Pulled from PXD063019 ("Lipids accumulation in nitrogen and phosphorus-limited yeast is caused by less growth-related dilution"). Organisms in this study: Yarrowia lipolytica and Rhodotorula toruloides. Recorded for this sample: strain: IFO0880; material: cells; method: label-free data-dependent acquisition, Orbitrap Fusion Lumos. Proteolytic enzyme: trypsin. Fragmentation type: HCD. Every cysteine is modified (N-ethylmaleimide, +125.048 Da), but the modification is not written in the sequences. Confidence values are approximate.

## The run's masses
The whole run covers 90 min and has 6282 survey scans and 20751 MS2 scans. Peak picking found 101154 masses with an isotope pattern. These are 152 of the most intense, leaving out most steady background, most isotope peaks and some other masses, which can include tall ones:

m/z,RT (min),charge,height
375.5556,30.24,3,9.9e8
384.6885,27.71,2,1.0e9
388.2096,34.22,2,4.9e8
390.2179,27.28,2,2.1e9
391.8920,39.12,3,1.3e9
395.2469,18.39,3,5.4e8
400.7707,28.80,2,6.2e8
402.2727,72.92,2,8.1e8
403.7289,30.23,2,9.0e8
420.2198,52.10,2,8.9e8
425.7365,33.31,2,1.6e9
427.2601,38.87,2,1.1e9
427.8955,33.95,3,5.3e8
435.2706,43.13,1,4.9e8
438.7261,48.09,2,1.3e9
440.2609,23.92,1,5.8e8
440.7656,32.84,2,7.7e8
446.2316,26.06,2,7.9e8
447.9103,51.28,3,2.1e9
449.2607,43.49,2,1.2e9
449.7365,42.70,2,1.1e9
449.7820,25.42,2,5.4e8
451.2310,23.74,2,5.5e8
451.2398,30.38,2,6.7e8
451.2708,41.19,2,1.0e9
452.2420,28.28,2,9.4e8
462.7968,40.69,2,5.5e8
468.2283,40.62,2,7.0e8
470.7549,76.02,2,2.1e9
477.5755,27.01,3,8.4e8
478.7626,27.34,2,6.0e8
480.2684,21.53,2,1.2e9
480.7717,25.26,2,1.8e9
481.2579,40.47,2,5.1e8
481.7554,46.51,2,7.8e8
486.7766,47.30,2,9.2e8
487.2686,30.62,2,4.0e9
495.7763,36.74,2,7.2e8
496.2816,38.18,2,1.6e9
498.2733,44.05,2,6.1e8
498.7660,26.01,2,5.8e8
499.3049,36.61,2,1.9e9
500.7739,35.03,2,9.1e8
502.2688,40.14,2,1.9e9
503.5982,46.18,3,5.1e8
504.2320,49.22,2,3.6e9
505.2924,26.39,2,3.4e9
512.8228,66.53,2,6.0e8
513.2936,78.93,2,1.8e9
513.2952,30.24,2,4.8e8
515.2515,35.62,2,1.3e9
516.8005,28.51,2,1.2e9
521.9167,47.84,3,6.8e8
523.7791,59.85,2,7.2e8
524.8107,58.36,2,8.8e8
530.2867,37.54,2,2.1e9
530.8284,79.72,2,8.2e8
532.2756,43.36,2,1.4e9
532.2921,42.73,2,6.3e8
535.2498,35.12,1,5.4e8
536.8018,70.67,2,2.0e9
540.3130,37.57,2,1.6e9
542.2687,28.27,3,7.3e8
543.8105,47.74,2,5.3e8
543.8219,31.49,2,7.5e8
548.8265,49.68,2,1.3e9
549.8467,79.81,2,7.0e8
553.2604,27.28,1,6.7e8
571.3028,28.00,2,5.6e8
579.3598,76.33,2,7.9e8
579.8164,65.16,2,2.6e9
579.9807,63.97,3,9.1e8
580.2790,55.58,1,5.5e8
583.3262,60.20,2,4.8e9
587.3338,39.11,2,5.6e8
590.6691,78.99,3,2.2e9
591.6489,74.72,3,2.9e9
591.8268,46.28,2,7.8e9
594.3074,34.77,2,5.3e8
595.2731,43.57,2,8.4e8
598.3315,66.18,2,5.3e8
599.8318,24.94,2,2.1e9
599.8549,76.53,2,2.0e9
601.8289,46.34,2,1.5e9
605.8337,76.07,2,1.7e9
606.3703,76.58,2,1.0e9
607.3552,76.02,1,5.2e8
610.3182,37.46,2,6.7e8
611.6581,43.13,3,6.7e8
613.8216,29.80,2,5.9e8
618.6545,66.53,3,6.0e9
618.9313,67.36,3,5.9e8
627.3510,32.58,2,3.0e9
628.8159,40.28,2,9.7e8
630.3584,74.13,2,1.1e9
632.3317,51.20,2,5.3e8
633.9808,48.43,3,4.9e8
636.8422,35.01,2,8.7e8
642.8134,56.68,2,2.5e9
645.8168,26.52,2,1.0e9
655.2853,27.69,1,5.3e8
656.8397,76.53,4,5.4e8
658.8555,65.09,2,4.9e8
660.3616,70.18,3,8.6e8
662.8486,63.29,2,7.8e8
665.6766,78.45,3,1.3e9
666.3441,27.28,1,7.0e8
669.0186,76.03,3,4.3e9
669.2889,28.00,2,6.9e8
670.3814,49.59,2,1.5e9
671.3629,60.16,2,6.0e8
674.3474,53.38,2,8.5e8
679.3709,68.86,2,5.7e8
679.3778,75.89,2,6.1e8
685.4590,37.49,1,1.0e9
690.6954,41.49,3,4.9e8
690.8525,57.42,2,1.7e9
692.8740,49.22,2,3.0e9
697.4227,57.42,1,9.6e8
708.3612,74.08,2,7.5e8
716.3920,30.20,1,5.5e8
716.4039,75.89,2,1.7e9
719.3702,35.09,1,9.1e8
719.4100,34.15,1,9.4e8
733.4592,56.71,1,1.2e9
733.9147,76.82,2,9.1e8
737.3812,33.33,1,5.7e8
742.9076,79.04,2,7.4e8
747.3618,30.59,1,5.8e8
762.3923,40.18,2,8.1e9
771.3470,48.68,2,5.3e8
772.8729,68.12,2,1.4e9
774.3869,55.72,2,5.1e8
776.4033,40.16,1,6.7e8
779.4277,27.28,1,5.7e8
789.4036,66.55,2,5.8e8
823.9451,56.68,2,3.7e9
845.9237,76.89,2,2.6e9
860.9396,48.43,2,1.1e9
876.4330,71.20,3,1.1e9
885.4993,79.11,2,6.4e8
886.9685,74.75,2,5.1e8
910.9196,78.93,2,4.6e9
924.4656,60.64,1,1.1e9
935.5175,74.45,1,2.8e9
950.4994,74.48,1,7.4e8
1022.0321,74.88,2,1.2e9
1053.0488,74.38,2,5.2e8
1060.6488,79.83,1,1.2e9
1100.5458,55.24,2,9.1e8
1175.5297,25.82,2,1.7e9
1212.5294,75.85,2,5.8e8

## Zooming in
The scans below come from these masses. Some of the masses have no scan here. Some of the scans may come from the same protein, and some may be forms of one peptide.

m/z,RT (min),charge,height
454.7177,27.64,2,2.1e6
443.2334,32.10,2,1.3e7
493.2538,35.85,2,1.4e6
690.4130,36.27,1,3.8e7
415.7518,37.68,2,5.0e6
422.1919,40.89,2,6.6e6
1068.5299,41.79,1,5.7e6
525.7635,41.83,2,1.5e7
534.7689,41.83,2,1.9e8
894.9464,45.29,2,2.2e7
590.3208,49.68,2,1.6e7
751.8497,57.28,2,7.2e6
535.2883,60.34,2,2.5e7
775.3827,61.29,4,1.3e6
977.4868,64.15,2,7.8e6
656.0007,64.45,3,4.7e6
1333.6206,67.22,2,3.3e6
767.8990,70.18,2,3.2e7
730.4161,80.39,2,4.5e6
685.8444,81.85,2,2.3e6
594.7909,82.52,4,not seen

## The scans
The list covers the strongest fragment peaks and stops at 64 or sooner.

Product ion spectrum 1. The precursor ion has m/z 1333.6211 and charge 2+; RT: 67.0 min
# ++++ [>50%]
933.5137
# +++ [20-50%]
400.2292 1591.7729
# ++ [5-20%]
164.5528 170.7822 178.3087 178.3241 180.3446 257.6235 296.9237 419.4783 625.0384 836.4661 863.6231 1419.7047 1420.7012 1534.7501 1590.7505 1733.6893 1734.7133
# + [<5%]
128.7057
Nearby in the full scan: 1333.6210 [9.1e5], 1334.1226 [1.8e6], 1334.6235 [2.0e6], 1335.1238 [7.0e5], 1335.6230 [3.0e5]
Peptide candidates:
1. ETDASGSSDLLGGGPSGGGMPPPLEPQR (confidence 60%)
Protein: Muniscin C-terminal mu homology domain-domain containing protein (AAT19DRAFT_10565, A0A2S9ZZ47), if the peptide is right
Marked peaks: 400.2292 is y3, 836.4661 is y7, 933.5137 is y8, 1419.7047 is y14, 1420.7012 is y14 13C

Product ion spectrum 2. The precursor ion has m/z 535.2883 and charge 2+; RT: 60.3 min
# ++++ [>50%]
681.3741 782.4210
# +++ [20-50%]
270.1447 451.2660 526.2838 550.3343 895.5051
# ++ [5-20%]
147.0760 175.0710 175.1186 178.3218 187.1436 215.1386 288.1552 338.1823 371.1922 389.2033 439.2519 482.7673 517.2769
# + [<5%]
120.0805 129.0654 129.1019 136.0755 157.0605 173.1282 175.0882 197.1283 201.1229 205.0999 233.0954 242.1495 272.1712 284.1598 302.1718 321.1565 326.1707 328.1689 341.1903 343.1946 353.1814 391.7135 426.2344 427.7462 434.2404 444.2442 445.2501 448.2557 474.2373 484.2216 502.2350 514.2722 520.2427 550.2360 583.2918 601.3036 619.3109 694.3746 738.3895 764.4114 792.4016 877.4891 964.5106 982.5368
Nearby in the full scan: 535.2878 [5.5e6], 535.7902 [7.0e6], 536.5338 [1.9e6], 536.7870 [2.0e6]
Peptide candidates:
1. SSLTMVLYR (confidence 99%)
Protein: BY PROTMAP: gi|472586765|gb|EMS24284.1| ABC metal ion transporter, putative [Rhodosporidium toruloides NP11] gi|647398178|emb|CDR41822.1| RHTO0S06e06766g1_1 [Rhodosporidium toruloides] (FGENESH: predicted gene_3.451, A0A0K3C8S5)
Marked peaks: 136.0755 is immonium Y, 147.0760 is a2, 157.0605 is b2-H2O, 173.1282 is int SL-CO, 175.0710 is b2, 175.1186 is y1, 187.1436 is int LT-CO, 197.1283 is int LT-H2O, 201.1229 is int SL, 205.0999 is int TM-CO, 215.1386 is int LT, 233.0954 is int TM, 270.1447 is b3-H2O, 284.1598 is int SLT-H2O, 288.1552 is b3, 302.1718 is int SLT, 321.1565 is y2-NH3, 338.1823 is y2, 341.1903 is y5²⁺, 371.1922 is b4-H2O, 389.2033 is b4, 391.7135 is y6²⁺, 434.2404 is y3-NH3, 439.2519 is y7-H2O²⁺, 445.2501 is int LTMV, 448.2557 is y7²⁺, 451.2660 is y3, 482.7673 is y8-H2O²⁺, 502.2350 is b5-H2O, 520.2427 is b5, 526.2838 is p-H2O²⁺, 550.3343 is y4, 601.3036 is b6-H2O, 619.3109 is b6, 681.3741 is y5, 764.4114 is y6-H2O, 782.4210 is y6, 877.4891 is y7-H2O, 895.5051 is y7, 982.5368 is y8

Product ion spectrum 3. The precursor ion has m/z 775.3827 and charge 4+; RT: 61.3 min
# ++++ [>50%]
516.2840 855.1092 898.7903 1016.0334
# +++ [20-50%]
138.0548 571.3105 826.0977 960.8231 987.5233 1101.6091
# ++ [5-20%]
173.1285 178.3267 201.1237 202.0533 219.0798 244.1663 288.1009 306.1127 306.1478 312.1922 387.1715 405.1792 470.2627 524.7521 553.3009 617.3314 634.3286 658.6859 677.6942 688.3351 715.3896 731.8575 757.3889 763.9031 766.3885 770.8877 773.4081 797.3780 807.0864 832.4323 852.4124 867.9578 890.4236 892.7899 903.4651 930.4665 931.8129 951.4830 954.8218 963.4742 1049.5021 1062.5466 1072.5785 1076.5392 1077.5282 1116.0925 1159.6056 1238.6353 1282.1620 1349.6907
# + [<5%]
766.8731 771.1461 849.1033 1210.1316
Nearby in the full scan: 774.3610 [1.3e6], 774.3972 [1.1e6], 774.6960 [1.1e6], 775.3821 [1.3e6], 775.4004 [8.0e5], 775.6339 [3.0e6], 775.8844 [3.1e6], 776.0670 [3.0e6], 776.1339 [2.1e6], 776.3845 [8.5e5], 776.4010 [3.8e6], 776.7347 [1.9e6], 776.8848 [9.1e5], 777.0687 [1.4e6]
Peptide candidates:
1. AM[+15.9949]SVMSGTSSLGPAAAHGRPDPFAGVTSPGLR (confidence 99%)
Protein: Muniscin C-terminal mu homology domain-domain containing protein (AAT19DRAFT_10565, A0A2S9ZZ47)
Marked peaks: 173.1285 is int SL-CO, 201.1237 is int SL, 219.0798 is b2, 288.1009 is b3-H2O, 306.1127 is b3, 387.1715 is b4-H2O, 405.1792 is b4, 658.6859 is y20³⁺, 677.6942 is y21³⁺, 715.3896 is y22³⁺, 763.9031 is y15²⁺, 770.8877 is p-H2O⁴⁺, 773.4081 is y24³⁺, 807.0864 is y25³⁺, 826.0977 is y26³⁺, 832.4323 is y16²⁺, 855.1092 is y27³⁺, 867.9578 is y17²⁺, 898.7903 is y28³⁺, 931.8129 is y29³⁺, 960.8231 is y30³⁺, 987.5233 is y20²⁺, 1016.0334 is y21²⁺, 1072.5785 is y22²⁺, 1101.6091 is y11, 1116.0925 is y23²⁺, 1159.6056 is y24²⁺, 1210.1316 is y25²⁺, 1238.6353 is y26²⁺, 1282.1620 is y27²⁺

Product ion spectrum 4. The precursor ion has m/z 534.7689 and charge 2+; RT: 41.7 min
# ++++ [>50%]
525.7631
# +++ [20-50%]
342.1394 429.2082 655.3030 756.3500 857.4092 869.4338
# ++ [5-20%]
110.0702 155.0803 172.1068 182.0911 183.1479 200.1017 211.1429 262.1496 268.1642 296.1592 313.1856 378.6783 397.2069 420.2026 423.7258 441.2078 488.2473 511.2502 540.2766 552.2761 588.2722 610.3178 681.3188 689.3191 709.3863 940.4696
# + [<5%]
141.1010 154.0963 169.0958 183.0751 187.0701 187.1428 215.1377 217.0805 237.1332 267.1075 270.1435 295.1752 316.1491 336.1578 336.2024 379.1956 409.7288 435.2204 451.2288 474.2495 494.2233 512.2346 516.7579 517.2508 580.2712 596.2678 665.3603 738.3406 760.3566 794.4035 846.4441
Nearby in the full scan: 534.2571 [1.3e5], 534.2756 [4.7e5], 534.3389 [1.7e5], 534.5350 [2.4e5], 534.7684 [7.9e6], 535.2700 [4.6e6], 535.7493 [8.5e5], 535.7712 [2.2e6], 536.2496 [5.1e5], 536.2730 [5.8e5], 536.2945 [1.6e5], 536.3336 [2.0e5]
Peptide candidates:
1. QAITDVVHEG (confidence 99%)
Protein: Pyridoxal phosphate-dependent transferase (FGENESH: predicted gene_14.163, A0A0K3CPY3)
Marked peaks: 110.0702 is immonium H, 172.1068 is a2, 182.0911 is b2-H2O, 183.0751 is b2-NH3, 187.0701 is y2-H2O, 187.1428 is int IT-CO, 200.1017 is b2, 215.1377 is int IT, 217.0805 is int TD, 237.1332 is int VH, 267.1075 is int HE, 295.1752 is b3-H2O, 296.1592 is b3-NH3, 313.1856 is b3, 316.1491 is int TDV, 336.2024 is int VVH, 342.1394 is y3, 378.6783 is y7²⁺, 397.2069 is b4-NH3, 423.7258 is b8-H2O²⁺, 435.2204 is y8²⁺, 441.2078 is y4, 451.2288 is int DVVH, 488.2473 is b9-H2O²⁺, 511.2502 is b5-H2O, 512.2346 is b5-NH3, 525.7631 is p-H2O²⁺, 540.2766 is y5, 610.3178 is b6-H2O, 655.3030 is y6, 709.3863 is b7-H2O, 738.3406 is y7-H2O, 756.3500 is y7, 846.4441 is b8-H2O, 869.4338 is y8, 940.4696 is y9

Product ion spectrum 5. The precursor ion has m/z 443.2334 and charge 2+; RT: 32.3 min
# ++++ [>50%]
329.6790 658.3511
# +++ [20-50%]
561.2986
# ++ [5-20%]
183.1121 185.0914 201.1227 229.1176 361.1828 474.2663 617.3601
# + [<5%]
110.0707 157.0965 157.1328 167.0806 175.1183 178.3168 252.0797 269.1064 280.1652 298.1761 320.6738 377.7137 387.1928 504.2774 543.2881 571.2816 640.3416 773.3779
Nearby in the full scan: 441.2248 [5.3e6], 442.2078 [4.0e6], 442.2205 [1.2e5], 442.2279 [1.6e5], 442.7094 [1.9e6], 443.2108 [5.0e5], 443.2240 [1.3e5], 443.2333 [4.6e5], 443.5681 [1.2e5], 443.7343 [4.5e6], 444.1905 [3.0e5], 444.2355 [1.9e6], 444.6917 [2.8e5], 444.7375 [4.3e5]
Peptide candidates:
1. MHLESLR (confidence 90%)
Protein: Gfd2/YDR514C-like C-terminal domain-containing protein (AAT19DRAFT_12851, A0A2T0ACV0)
Marked peaks: 110.0707 is immonium H, 175.1183 is y1, 269.1064 is b2, 377.7137 is y6²⁺, 504.2774 is y4, 617.3601 is y5

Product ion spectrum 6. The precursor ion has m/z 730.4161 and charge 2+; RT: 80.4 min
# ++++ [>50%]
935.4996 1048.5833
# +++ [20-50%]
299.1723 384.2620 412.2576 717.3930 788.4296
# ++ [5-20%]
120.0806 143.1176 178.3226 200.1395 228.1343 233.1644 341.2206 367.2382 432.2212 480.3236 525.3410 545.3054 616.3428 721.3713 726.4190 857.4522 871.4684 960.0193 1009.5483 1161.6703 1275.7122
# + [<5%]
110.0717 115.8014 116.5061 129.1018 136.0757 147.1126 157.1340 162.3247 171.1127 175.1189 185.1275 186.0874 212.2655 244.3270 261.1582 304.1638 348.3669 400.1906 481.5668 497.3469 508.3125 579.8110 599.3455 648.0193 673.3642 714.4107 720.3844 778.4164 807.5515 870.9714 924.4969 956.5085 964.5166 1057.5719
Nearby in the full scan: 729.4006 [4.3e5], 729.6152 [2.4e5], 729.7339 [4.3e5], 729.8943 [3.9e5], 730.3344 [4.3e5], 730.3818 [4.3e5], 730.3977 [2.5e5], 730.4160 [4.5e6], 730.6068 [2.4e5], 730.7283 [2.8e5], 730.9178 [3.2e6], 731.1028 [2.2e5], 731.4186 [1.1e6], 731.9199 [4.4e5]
Peptide candidates:
1. LANILFATALQER (confidence 99%)
Protein: Short-chain dehydrogenase/reductase SDR family protein (FGENESH: predicted gene_8.195, A0A0K3CFI6)
Marked peaks: 120.0806 is immonium F, 157.1340 is a2, 175.1189 is y1, 185.1275 is b2, 186.0874 is int AN, 200.1395 is int NI-CO, 228.1343 is int NI, 299.1723 is b3, 304.1638 is y2, 341.2206 is int NIL, 384.2620 is a4, 412.2576 is b4, 432.2212 is y3, 497.3469 is a5, 508.3125 is b5-NH3, 525.3410 is b5, 545.3054 is y4, 616.3428 is y5, 717.3930 is y6, 726.4190 is b7-NH3, 788.4296 is y7, 935.4996 is y8, 1048.5833 is y9, 1161.6703 is y10, 1275.7122 is y11

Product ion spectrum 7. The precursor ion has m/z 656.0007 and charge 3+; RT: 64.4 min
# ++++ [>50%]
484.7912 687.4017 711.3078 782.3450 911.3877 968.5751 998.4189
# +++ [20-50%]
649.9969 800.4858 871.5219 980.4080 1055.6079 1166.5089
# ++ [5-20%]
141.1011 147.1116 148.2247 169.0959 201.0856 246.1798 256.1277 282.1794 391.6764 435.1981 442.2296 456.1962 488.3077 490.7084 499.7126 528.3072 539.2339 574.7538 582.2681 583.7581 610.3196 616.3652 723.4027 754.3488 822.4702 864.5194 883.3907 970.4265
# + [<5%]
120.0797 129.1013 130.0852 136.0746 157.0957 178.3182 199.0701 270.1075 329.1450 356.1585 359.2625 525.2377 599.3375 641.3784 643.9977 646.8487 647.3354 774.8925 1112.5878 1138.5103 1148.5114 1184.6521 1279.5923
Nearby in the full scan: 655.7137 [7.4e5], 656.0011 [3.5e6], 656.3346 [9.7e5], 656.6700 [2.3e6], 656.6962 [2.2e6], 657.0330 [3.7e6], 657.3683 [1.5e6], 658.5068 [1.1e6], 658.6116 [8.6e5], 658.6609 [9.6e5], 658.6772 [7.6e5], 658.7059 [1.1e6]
Peptide candidates:
1. RYDFEAESPALAQEIVK (confidence 99%)
Protein: Stress-activated map kinase interacting protein 1 (SIN1)-domain containing protein (FGENESH: predicted gene_10.220, A0A0K3CLE5)
Marked peaks: 120.0797 is immonium F, 129.1013 is y1-H2O, 130.0852 is y1-NH3, 136.0746 is immonium Y, 141.1011 is int PA-CO, 147.1116 is y1, 169.0959 is int PA, 201.0856 is int EA, 246.1798 is y2, 256.1277 is int SPA, 282.1794 is int PAL, 329.1450 is int AQE, 356.1585 is b5²⁺, 359.2625 is y3, 391.6764 is b6²⁺, 435.1981 is b3, 442.2296 is int LAQE, 456.1962 is b7²⁺, 484.7912 is y9²⁺, 488.3077 is y4, 490.7084 is b8-H2O²⁺, 499.7126 is b8²⁺, 528.3072 is y10²⁺, 539.2339 is b9-H2O²⁺, 574.7538 is b10-H2O²⁺, 582.2681 is b4, 583.7581 is b10²⁺, 599.3375 is y5-NH3, 610.3196 is int PALAQE, 616.3652 is y5, 649.9969 is p-H2O³⁺, 687.4017 is y6, 711.3078 is b5, 754.3488 is a6, 782.3450 is b6, 800.4858 is y7, 871.5219 is y8, 883.3907 is a7, 911.3877 is b7, 968.5751 is y9, 970.4265 is a8, 980.4080 is b8-H2O, 998.4189 is b8, 1055.6079 is y10, 1138.5103 is a10, 1166.5089 is b10, 1184.6521 is y11, 1279.5923 is b11

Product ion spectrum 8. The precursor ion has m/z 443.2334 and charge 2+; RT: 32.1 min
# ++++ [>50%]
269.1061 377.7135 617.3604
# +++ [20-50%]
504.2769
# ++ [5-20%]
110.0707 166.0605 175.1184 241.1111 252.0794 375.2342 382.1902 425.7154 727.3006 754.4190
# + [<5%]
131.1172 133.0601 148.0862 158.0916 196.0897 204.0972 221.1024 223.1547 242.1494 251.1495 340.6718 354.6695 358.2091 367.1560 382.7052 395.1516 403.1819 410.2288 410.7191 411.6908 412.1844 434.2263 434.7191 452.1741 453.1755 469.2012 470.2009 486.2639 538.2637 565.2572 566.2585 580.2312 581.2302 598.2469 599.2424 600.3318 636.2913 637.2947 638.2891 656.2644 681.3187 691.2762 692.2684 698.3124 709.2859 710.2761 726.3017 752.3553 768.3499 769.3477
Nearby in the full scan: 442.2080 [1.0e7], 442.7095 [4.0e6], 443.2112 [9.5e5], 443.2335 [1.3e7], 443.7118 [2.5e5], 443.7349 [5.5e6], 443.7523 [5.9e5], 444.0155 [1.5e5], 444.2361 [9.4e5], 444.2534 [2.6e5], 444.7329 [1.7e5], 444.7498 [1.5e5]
Same precursor as scan 5 and at about the same time. The peaks in common include scan 5's b2, y1, y4, y5 and y6²⁺.
Peptide candidates:
1. MHLESLR (confidence 99%)
Protein: Gfd2/YDR514C-like C-terminal domain-containing protein (AAT19DRAFT_12851, A0A2T0ACV0)
Marked peaks: 110.0707 is immonium H, 158.0916 is y1-NH3, 175.1184 is y1, 223.1547 is int HL-CO, 241.1111 is a2, 251.1495 is int HL, 269.1061 is b2, 358.2091 is y3-NH3, 375.2342 is y3, 377.7135 is y6²⁺, 382.1902 is b3, 434.2263 is p-H2O²⁺, 434.7191 is p-NH3²⁺, 486.2639 is y4-H2O, 504.2769 is y4, 600.3318 is y5-NH3, 617.3604 is y5, 754.4190 is y6

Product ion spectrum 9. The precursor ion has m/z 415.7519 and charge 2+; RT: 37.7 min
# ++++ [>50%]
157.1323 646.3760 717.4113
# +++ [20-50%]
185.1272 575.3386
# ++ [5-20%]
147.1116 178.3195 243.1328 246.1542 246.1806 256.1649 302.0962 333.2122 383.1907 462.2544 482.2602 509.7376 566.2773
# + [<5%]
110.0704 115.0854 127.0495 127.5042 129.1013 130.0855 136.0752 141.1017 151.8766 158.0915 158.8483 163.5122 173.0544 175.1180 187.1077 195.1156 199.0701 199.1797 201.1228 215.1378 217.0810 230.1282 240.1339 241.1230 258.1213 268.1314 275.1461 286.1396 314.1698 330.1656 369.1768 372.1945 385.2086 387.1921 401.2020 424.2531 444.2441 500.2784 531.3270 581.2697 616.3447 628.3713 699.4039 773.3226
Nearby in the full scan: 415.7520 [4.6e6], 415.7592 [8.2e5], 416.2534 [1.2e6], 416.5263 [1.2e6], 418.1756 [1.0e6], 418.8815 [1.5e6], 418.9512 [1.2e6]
Peptide candidates:
1. LAALESVK (confidence 99%)
Protein: Muniscin C-terminal mu homology domain-domain containing protein (AAT19DRAFT_10565, A0A2S9ZZ47)
Marked peaks: 129.1013 is y1-H2O, 130.0855 is y1-NH3, 147.1116 is y1, 157.1323 is a2, 185.1272 is b2, 187.1077 is int SV, 199.0701 is int ES-H2O, 215.1378 is int LE-CO, 217.0810 is int ES, 243.1328 is int LE, 246.1806 is y2, 256.1649 is b3, 314.1698 is int ALE, 330.1656 is int LES, 333.2122 is y3, 385.2086 is int AALE, 401.2020 is int ALES, 444.2441 is y4-H2O, 462.2544 is y4, 575.3386 is y5, 646.3760 is y6, 699.4039 is y7-H2O, 717.4113 is y7

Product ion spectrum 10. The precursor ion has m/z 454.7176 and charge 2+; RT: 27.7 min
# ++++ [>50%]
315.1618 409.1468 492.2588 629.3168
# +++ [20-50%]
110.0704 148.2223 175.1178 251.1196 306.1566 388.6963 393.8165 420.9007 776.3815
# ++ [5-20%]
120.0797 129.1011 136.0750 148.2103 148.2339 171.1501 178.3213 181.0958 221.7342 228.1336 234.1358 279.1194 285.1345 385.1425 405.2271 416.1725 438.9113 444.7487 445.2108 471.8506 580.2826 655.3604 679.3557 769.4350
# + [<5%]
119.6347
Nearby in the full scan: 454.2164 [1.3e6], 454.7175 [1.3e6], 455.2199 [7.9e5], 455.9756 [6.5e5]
Peptide candidates:
1. MFHSVMR isolated at M+1 (confidence 99%)
Protein: BY PROTMAP: gi|472586765|gb|EMS24284.1| ABC metal ion transporter, putative [Rhodosporidium toruloides NP11] gi|647398178|emb|CDR41822.1| RHTO0S06e06766g1_1 [Rhodosporidium toruloides] (FGENESH: predicted gene_3.451, A0A0K3C8S5)
Marked peaks: 110.0704 is immonium H, 120.0797 is immonium F, 175.1178 is y1, 251.1196 is a2, 279.1194 is b2, 285.1345 is int FH, 306.1566 is y2, 315.1618 is y5²⁺, 388.6963 is y6²⁺, 405.2271 is y3, 416.1725 is b3, 445.2108 is p-H2O²⁺, 492.2588 is y4, 629.3168 is y5, 776.3815 is y6

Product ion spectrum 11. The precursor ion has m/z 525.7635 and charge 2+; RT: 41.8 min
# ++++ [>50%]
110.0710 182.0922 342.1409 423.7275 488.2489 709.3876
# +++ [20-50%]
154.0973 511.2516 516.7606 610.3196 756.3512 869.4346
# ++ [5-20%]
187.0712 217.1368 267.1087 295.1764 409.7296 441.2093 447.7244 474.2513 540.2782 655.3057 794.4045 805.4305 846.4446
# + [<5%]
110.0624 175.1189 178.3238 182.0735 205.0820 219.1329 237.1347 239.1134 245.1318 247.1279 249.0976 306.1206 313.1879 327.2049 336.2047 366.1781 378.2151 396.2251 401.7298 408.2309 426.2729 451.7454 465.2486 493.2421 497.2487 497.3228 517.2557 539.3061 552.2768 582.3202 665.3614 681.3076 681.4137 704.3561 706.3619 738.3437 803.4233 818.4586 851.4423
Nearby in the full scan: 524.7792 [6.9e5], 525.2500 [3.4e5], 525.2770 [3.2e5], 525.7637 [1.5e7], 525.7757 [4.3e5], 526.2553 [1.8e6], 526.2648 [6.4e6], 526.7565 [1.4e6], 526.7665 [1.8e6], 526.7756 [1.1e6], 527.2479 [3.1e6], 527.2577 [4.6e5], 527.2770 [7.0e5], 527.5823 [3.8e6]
Peptide candidates: no reliable match

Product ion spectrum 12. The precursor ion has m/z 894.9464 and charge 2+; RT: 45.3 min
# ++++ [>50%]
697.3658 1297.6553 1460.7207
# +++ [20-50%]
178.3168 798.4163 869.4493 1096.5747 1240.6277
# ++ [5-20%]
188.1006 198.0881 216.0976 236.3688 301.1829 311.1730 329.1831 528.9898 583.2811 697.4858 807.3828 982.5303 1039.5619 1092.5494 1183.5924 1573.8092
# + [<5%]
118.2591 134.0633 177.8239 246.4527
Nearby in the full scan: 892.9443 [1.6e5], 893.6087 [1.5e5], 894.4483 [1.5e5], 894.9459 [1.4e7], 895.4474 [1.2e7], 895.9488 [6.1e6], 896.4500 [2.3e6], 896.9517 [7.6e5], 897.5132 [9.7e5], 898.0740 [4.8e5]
Peptide candidates:
1. NTIYGGSGGLATPPQAER (confidence 99%)
Protein: Muniscin C-terminal mu homology domain-domain containing protein (AAT19DRAFT_10565, A0A2S9ZZ47)
Marked peaks: 188.1006 is a2, 198.0881 is b2-H2O, 216.0976 is b2, 301.1829 is a3, 311.1730 is b3-H2O, 329.1831 is b3, 583.2811 is y5-NH3, 697.3658 is y6, 798.4163 is y7, 869.4493 is y8, 982.5303 is y9, 1039.5619 is y10, 1092.5494 is b12, 1096.5747 is y11, 1183.5924 is y12, 1240.6277 is y13, 1297.6553 is y14, 1460.7207 is y15, 1573.8092 is y16

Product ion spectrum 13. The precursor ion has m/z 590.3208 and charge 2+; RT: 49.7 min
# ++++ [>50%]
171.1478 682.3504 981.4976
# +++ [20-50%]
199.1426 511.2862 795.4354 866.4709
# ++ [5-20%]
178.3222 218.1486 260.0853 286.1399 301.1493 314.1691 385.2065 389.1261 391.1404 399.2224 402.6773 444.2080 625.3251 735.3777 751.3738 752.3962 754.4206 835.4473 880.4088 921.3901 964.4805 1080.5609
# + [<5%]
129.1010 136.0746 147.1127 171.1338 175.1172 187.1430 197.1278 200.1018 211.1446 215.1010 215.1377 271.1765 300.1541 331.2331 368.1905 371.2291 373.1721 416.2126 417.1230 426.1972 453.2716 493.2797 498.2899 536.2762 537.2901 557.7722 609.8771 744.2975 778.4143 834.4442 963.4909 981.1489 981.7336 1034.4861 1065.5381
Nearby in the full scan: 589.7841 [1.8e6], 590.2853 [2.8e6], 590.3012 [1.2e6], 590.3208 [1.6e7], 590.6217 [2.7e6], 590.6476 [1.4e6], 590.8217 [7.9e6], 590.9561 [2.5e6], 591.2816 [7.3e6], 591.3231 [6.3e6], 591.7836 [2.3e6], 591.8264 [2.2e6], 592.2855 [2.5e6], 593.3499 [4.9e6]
Peptide candidates:
1. VVDELRSAYK (confidence 40%)
Protein: RHTO0S01e09494g1_1 (RHTO0S_01e09494g, A0A061AKR3), if the peptide is right
Marked peaks: 129.1010 is y1-H2O, 136.0746 is immonium Y, 147.1127 is y1, 171.1478 is a2, 199.1426 is b2, 215.1010 is int VD, 314.1691 is b3, 866.4709 is y7, 963.4909 is y8-H2O, 964.4805 is y8-NH3, 981.4976 is y8, 1080.5609 is y9

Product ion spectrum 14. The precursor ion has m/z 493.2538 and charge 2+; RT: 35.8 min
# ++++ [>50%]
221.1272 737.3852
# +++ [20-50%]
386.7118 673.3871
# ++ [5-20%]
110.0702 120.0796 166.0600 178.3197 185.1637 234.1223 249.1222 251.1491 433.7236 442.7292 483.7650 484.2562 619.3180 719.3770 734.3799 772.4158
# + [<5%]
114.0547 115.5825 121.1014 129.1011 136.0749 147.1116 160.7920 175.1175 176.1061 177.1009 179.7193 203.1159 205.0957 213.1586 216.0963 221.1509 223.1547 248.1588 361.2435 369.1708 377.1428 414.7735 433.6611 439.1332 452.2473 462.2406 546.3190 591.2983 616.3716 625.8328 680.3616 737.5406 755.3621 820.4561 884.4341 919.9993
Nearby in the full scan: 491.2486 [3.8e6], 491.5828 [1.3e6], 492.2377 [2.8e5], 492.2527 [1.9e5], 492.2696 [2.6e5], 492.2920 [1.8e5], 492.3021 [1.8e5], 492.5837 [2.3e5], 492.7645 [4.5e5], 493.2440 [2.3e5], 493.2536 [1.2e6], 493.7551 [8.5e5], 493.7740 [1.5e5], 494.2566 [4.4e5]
Peptide candidates:
1. TFGTM[+15.9949]ALTK (confidence 99%)
Protein: Pyridoxal phosphate-dependent transferase (FGENESH: predicted gene_14.163, A0A0K3CPY3)
Marked peaks: 120.0796 is immonium F, 129.1011 is y1-H2O, 147.1116 is y1, 177.1009 is int FG-CO, 205.0957 is int FG, 221.1272 is a2, 248.1588 is y2, 249.1222 is b2, 361.2435 is y3, 433.7236 is y8-H2O²⁺, 442.7292 is y8²⁺, 673.3871 is y7-CH4SO, 680.3616 is y6, 719.3770 is y7-H2O, 737.3852 is y7, 820.4561 is y8-CH4SO

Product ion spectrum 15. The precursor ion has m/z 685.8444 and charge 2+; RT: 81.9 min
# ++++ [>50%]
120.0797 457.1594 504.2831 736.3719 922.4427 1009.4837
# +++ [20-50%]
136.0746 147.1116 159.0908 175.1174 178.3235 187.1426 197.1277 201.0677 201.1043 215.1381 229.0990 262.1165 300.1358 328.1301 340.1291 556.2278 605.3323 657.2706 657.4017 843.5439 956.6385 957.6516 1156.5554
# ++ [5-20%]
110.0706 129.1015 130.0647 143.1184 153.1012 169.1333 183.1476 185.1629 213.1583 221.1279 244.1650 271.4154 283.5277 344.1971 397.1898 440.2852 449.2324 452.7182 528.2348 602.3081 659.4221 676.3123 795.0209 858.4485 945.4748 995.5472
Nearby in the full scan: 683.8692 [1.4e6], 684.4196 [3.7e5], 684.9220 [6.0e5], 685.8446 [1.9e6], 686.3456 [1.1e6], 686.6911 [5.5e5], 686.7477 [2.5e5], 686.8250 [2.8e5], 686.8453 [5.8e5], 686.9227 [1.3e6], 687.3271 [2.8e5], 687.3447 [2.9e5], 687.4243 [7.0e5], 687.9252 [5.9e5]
Peptide candidates:
1. LTFSWMTPLM[+15.9949]K (confidence 99%)
Protein: BY PROTMAP: gi|472586765|gb|EMS24284.1| ABC metal ion transporter, putative [Rhodosporidium toruloides NP11] gi|647398178|emb|CDR41822.1| RHTO0S06e06766g1_1 [Rhodosporidium toruloides] (FGENESH: predicted gene_3.451, A0A0K3C8S5)
Marked peaks: 120.0797 is immonium F, 129.1015 is y1-H2O, 147.1116 is y1, 159.0908 is immonium W, 187.1426 is a2, 197.1277 is b2-H2O, 215.1381 is b2, 344.1971 is b3-H2O, 440.2852 is y4-CH4SO, 449.2324 is b4, 452.7182 is y7-H2O²⁺, 504.2831 is y4, 605.3323 is y5, 736.3719 is y6, 858.4485 is y7-CH4SO, 922.4427 is y7, 1009.4837 is y8, 1156.5554 is y9

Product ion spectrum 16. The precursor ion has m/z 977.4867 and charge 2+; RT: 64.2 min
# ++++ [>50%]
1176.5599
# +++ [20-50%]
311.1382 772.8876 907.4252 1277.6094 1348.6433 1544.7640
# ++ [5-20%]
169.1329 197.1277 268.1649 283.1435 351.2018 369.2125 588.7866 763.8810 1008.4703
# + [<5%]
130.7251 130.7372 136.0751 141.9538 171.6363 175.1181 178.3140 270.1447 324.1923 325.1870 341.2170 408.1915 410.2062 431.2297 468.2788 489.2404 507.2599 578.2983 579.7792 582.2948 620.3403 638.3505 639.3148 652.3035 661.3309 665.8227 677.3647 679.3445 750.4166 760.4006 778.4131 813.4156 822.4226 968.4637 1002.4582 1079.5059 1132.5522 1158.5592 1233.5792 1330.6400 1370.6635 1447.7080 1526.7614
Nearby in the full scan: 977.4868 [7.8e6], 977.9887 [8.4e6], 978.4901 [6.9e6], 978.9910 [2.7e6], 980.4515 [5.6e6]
Peptide candidates:
1. YFVPVATPATPSAYAQDR (confidence 99%)
Protein: Short-chain dehydrogenase/reductase SDR family protein (FGENESH: predicted gene_8.195, A0A0K3CFI6)
Marked peaks: 136.0751 is immonium Y, 169.1329 is int VP-CO, 175.1181 is y1, 197.1277 is int VP, 268.1649 is int PVA, 270.1447 is int ATP, 283.1435 is a2, 311.1382 is b2, 369.2125 is int PVAT, 410.2062 is b3, 489.2404 is y4, 507.2599 is b4, 579.7792 is y11-H2O²⁺, 588.7866 is y11²⁺, 639.3148 is y12²⁺, 652.3035 is y5, 665.8227 is y13-H2O²⁺, 677.3647 is b6, 750.4166 is a7, 760.4006 is b7-H2O, 763.8810 is y15-H2O²⁺, 772.8876 is y15²⁺, 778.4131 is b7, 813.4156 is y16-H2O²⁺, 822.4226 is y16²⁺, 907.4252 is y8, 1008.4703 is y9, 1079.5059 is y10, 1158.5592 is y11-H2O, 1176.5599 is y11, 1277.6094 is y12, 1330.6400 is y13-H2O, 1348.6433 is y13, 1447.7080 is y14, 1526.7614 is y15-H2O, 1544.7640 is y15

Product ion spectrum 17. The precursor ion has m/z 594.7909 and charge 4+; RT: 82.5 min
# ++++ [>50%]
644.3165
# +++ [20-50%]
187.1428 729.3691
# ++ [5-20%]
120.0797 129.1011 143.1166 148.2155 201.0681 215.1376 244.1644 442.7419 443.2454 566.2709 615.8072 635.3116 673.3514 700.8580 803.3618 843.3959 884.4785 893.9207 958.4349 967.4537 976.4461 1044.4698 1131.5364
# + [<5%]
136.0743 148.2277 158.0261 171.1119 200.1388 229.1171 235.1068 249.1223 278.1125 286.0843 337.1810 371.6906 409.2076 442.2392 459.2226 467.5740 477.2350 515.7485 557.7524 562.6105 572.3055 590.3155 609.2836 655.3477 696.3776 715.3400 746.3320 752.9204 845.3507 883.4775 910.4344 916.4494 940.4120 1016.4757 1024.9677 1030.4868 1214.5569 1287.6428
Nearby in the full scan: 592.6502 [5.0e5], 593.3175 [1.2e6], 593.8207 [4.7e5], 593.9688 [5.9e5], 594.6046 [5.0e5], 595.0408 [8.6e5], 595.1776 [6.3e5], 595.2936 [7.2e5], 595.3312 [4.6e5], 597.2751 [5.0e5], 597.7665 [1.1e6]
Peptide candidates:
1. TILDFTCGIGVTNLGHCHPK (confidence 99%)
Protein: Pyridoxal phosphate-dependent transferase (FGENESH: predicted gene_14.163, A0A0K3CPY3)
Marked peaks: 120.0797 is immonium F, 129.1011 is y1-H2O, 143.1166 is int GI-CO, 171.1119 is int GI, 187.1428 is a2, 215.1376 is b2, 229.1171 is int LD, 244.1644 is y2, 249.1223 is int FT, 286.0843 is int CG, 443.2454 is b4, 467.5740 is y12³⁺, 477.2350 is int LDFT, 515.7485 is y8²⁺, 557.7524 is y9-NH3²⁺, 566.2709 is y9²⁺, 572.3055 is b5-H2O, 590.3155 is b5, 609.2836 is y4, 615.8072 is y10²⁺, 635.3116 is y11-H2O²⁺, 644.3165 is y11²⁺, 673.3514 is b6-H2O, 700.8580 is y12²⁺, 729.3691 is y13²⁺, 746.3320 is y5, 803.3618 is y6, 843.3959 is y14²⁺, 893.9207 is y15²⁺, 916.4494 is y7, 958.4349 is b8-H2O, 967.4537 is y16²⁺, 976.4461 is b8, 1024.9677 is y17²⁺, 1030.4868 is y8, 1131.5364 is y9

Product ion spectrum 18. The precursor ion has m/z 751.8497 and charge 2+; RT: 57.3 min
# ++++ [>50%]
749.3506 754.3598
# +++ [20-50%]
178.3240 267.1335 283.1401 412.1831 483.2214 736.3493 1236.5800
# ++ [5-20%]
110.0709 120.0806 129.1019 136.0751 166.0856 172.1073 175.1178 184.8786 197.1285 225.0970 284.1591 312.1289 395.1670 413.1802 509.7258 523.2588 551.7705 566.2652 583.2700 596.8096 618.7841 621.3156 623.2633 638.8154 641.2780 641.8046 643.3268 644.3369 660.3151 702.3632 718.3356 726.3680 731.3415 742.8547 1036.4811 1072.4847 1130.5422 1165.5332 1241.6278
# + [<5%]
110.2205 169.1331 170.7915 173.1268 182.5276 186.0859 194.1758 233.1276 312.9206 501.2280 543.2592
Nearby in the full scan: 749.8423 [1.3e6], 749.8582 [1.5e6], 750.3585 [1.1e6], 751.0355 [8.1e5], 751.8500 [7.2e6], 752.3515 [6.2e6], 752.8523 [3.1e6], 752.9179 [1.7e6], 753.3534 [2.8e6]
Peptide candidates:
1. SHSTPMLPGQEATF (confidence 99%)
Protein: BY PROTMAP: gi|472586765|gb|EMS24284.1| ABC metal ion transporter, putative [Rhodosporidium toruloides NP11] gi|647398178|emb|CDR41822.1| RHTO0S06e06766g1_1 [Rhodosporidium toruloides] (FGENESH: predicted gene_3.451, A0A0K3C8S5)
Marked peaks: 110.0709 is immonium H, 120.0806 is immonium F, 166.0856 is y1, 186.0859 is int GQ, 225.0970 is b2, 267.1335 is y2, 283.1401 is int PGQ, 312.1289 is b3, 395.1670 is b4-H2O, 412.1831 is int PGQE, 413.1802 is b4, 483.2214 is int PGQEA, 583.2700 is b11²⁺, 618.7841 is b12²⁺, 623.2633 is b6-H2O, 641.2780 is b6, 660.3151 is b13-H2O²⁺, 731.3415 is y7-H2O, 736.3493 is b7-H2O, 742.8547 is p-H2O²⁺, 749.3506 is y7, 754.3598 is b7, 1036.4811 is b10, 1165.5332 is b11, 1236.5800 is b12

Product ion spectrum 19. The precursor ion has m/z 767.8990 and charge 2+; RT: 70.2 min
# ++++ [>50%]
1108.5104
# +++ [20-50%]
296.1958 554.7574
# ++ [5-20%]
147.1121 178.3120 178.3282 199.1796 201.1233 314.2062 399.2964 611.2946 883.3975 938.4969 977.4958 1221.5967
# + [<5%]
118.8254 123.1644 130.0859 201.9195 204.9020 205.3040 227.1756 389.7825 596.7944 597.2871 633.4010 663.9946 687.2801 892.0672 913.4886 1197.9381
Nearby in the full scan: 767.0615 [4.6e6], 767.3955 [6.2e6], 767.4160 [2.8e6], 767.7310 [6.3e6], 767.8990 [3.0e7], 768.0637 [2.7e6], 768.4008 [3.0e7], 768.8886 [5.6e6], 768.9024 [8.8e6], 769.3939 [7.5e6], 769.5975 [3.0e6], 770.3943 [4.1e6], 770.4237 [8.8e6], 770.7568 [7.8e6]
Peptide candidates:
1. LSIIPQDSQMFAGK (confidence 90%)
Protein: BY PROTMAP: gi|472586765|gb|EMS24284.1| ABC metal ion transporter, putative [Rhodosporidium toruloides NP11] gi|647398178|emb|CDR41822.1| RHTO0S06e06766g1_1 [Rhodosporidium toruloides] (FGENESH: predicted gene_3.451, A0A0K3C8S5)
Marked peaks: 130.0859 is y1-NH3, 147.1121 is y1, 199.1796 is int II-CO, 201.1233 is b2, 227.1756 is int II, 296.1958 is b3-H2O, 314.2062 is b3, 554.7574 is y10²⁺, 611.2946 is y11²⁺, 687.2801 is int PQDSQM, 883.3975 is y8, 1108.5104 is y10, 1221.5967 is y11

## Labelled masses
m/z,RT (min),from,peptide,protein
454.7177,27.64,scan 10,MFHSVMR isolated at M+1,"BY PROTMAP: gi|472586765|gb|EMS24284.1| ABC metal ion transporter, putative [Rhodosporidium toruloides NP11] gi|647398178|emb|CDR41822.1| RHTO0S06e06766g1_1 [Rhodosporidium toruloides] (A0A0K3C8S5)"
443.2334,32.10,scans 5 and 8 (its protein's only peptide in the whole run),MHLESLR,Gfd2/YDR514C-like C-terminal domain-containing protein (A0A2T0ACV0) (rests on one peptide)
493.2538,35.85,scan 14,TFGTM[+15.9949]ALTK,Pyridoxal phosphate-dependent transferase (A0A0K3CPY3)
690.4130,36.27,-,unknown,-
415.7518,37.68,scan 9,LAALESVK,Muniscin C-terminal mu homology domain-domain containing protein (A0A2S9ZZ47)
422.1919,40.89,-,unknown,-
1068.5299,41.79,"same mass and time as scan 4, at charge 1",QAITDVVHEG,Pyridoxal phosphate-dependent transferase (A0A0K3CPY3)
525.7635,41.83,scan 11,unknown,-
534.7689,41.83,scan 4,QAITDVVHEG,Pyridoxal phosphate-dependent transferase (A0A0K3CPY3)
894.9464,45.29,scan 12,NTIYGGSGGLATPPQAER,Muniscin C-terminal mu homology domain-domain containing protein (A0A2S9ZZ47)
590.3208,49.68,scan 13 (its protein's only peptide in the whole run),VVDELRSAYK (only a guess),"RHTO0S01e09494g1_1 (A0A061AKR3), if the peptide is right (rests on one peptide)"
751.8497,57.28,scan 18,SHSTPMLPGQEATF,"BY PROTMAP: gi|472586765|gb|EMS24284.1| ABC metal ion transporter, putative [Rhodosporidium toruloides NP11] gi|647398178|emb|CDR41822.1| RHTO0S06e06766g1_1 [Rhodosporidium toruloides] (A0A0K3C8S5)"
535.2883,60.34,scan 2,SSLTMVLYR,"BY PROTMAP: gi|472586765|gb|EMS24284.1| ABC metal ion transporter, putative [Rhodosporidium toruloides NP11] gi|647398178|emb|CDR41822.1| RHTO0S06e06766g1_1 [Rhodosporidium toruloides] (A0A0K3C8S5)"
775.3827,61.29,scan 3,AM[+15.9949]SVMSGTSSLGPAAAHGRPDPFAGVTSPGLR,Muniscin C-terminal mu homology domain-domain containing protein (A0A2S9ZZ47)
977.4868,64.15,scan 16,YFVPVATPATPSAYAQDR,Short-chain dehydrogenase/reductase SDR family protein (A0A0K3CFI6)
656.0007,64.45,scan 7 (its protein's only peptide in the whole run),RYDFEAESPALAQEIVK,Stress-activated map kinase interacting protein 1 (SIN1)-domain containing protein (A0A0K3CLE5) (rests on one peptide)
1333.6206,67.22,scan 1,ETDASGSSDLLGGGPSGGGMPPPLEPQR (uncertain),"Muniscin C-terminal mu homology domain-domain containing protein (A0A2S9ZZ47), if the peptide is right"
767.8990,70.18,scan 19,LSIIPQDSQMFAGK,"BY PROTMAP: gi|472586765|gb|EMS24284.1| ABC metal ion transporter, putative [Rhodosporidium toruloides NP11] gi|647398178|emb|CDR41822.1| RHTO0S06e06766g1_1 [Rhodosporidium toruloides] (A0A0K3C8S5)"
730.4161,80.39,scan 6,LANILFATALQER,Short-chain dehydrogenase/reductase SDR family protein (A0A0K3CFI6)
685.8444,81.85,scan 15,LTFSWMTPLM[+15.9949]K,"BY PROTMAP: gi|472586765|gb|EMS24284.1| ABC metal ion transporter, putative [Rhodosporidium toruloides NP11] gi|647398178|emb|CDR41822.1| RHTO0S06e06766g1_1 [Rhodosporidium toruloides] (A0A0K3C8S5)"
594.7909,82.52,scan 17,TILDFTCGIGVTNLGHCHPK,Pyridoxal phosphate-dependent transferase (A0A0K3CPY3)

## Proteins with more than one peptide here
- Scans 2, 10, 15, 18 and 19: 5 peptides of BY PROTMAP: gi|472586765|gb|EMS24284.1| ABC metal ion transporter, putative [Rhodosporidium toruloides NP11] gi|647398178|emb|CDR41822.1| RHTO0S06e06766g1_1 [Rhodosporidium toruloides] (FGENESH: predicted gene_3.451, A0A0K3C8S5). These scans cover residues 257-267, 310-323, 1101-1107, 1386-1394 and 1422-1435 of its 1611 residues.
- Scans 3, 9 and 12: 3 peptides of Muniscin C-terminal mu homology domain-domain containing protein (AAT19DRAFT_10565, A0A2S9ZZ47). These scans cover residues 561-568, 600-617 and 685-716 of its 974 residues. Scan 1 may belong here too.
- Scans 4, 14 and 17: 3 peptides of Pyridoxal phosphate-dependent transferase (FGENESH: predicted gene_14.163, A0A0K3CPY3). These scans cover residues 39-58, 139-147 and 433-442 of its 442 residues.
- Scans 6 and 16: 2 peptides of Short-chain dehydrogenase/reductase SDR family protein (FGENESH: predicted gene_8.195, A0A0K3CFI6). These scans cover residues 204-216 and 287-304 of its 327 residues.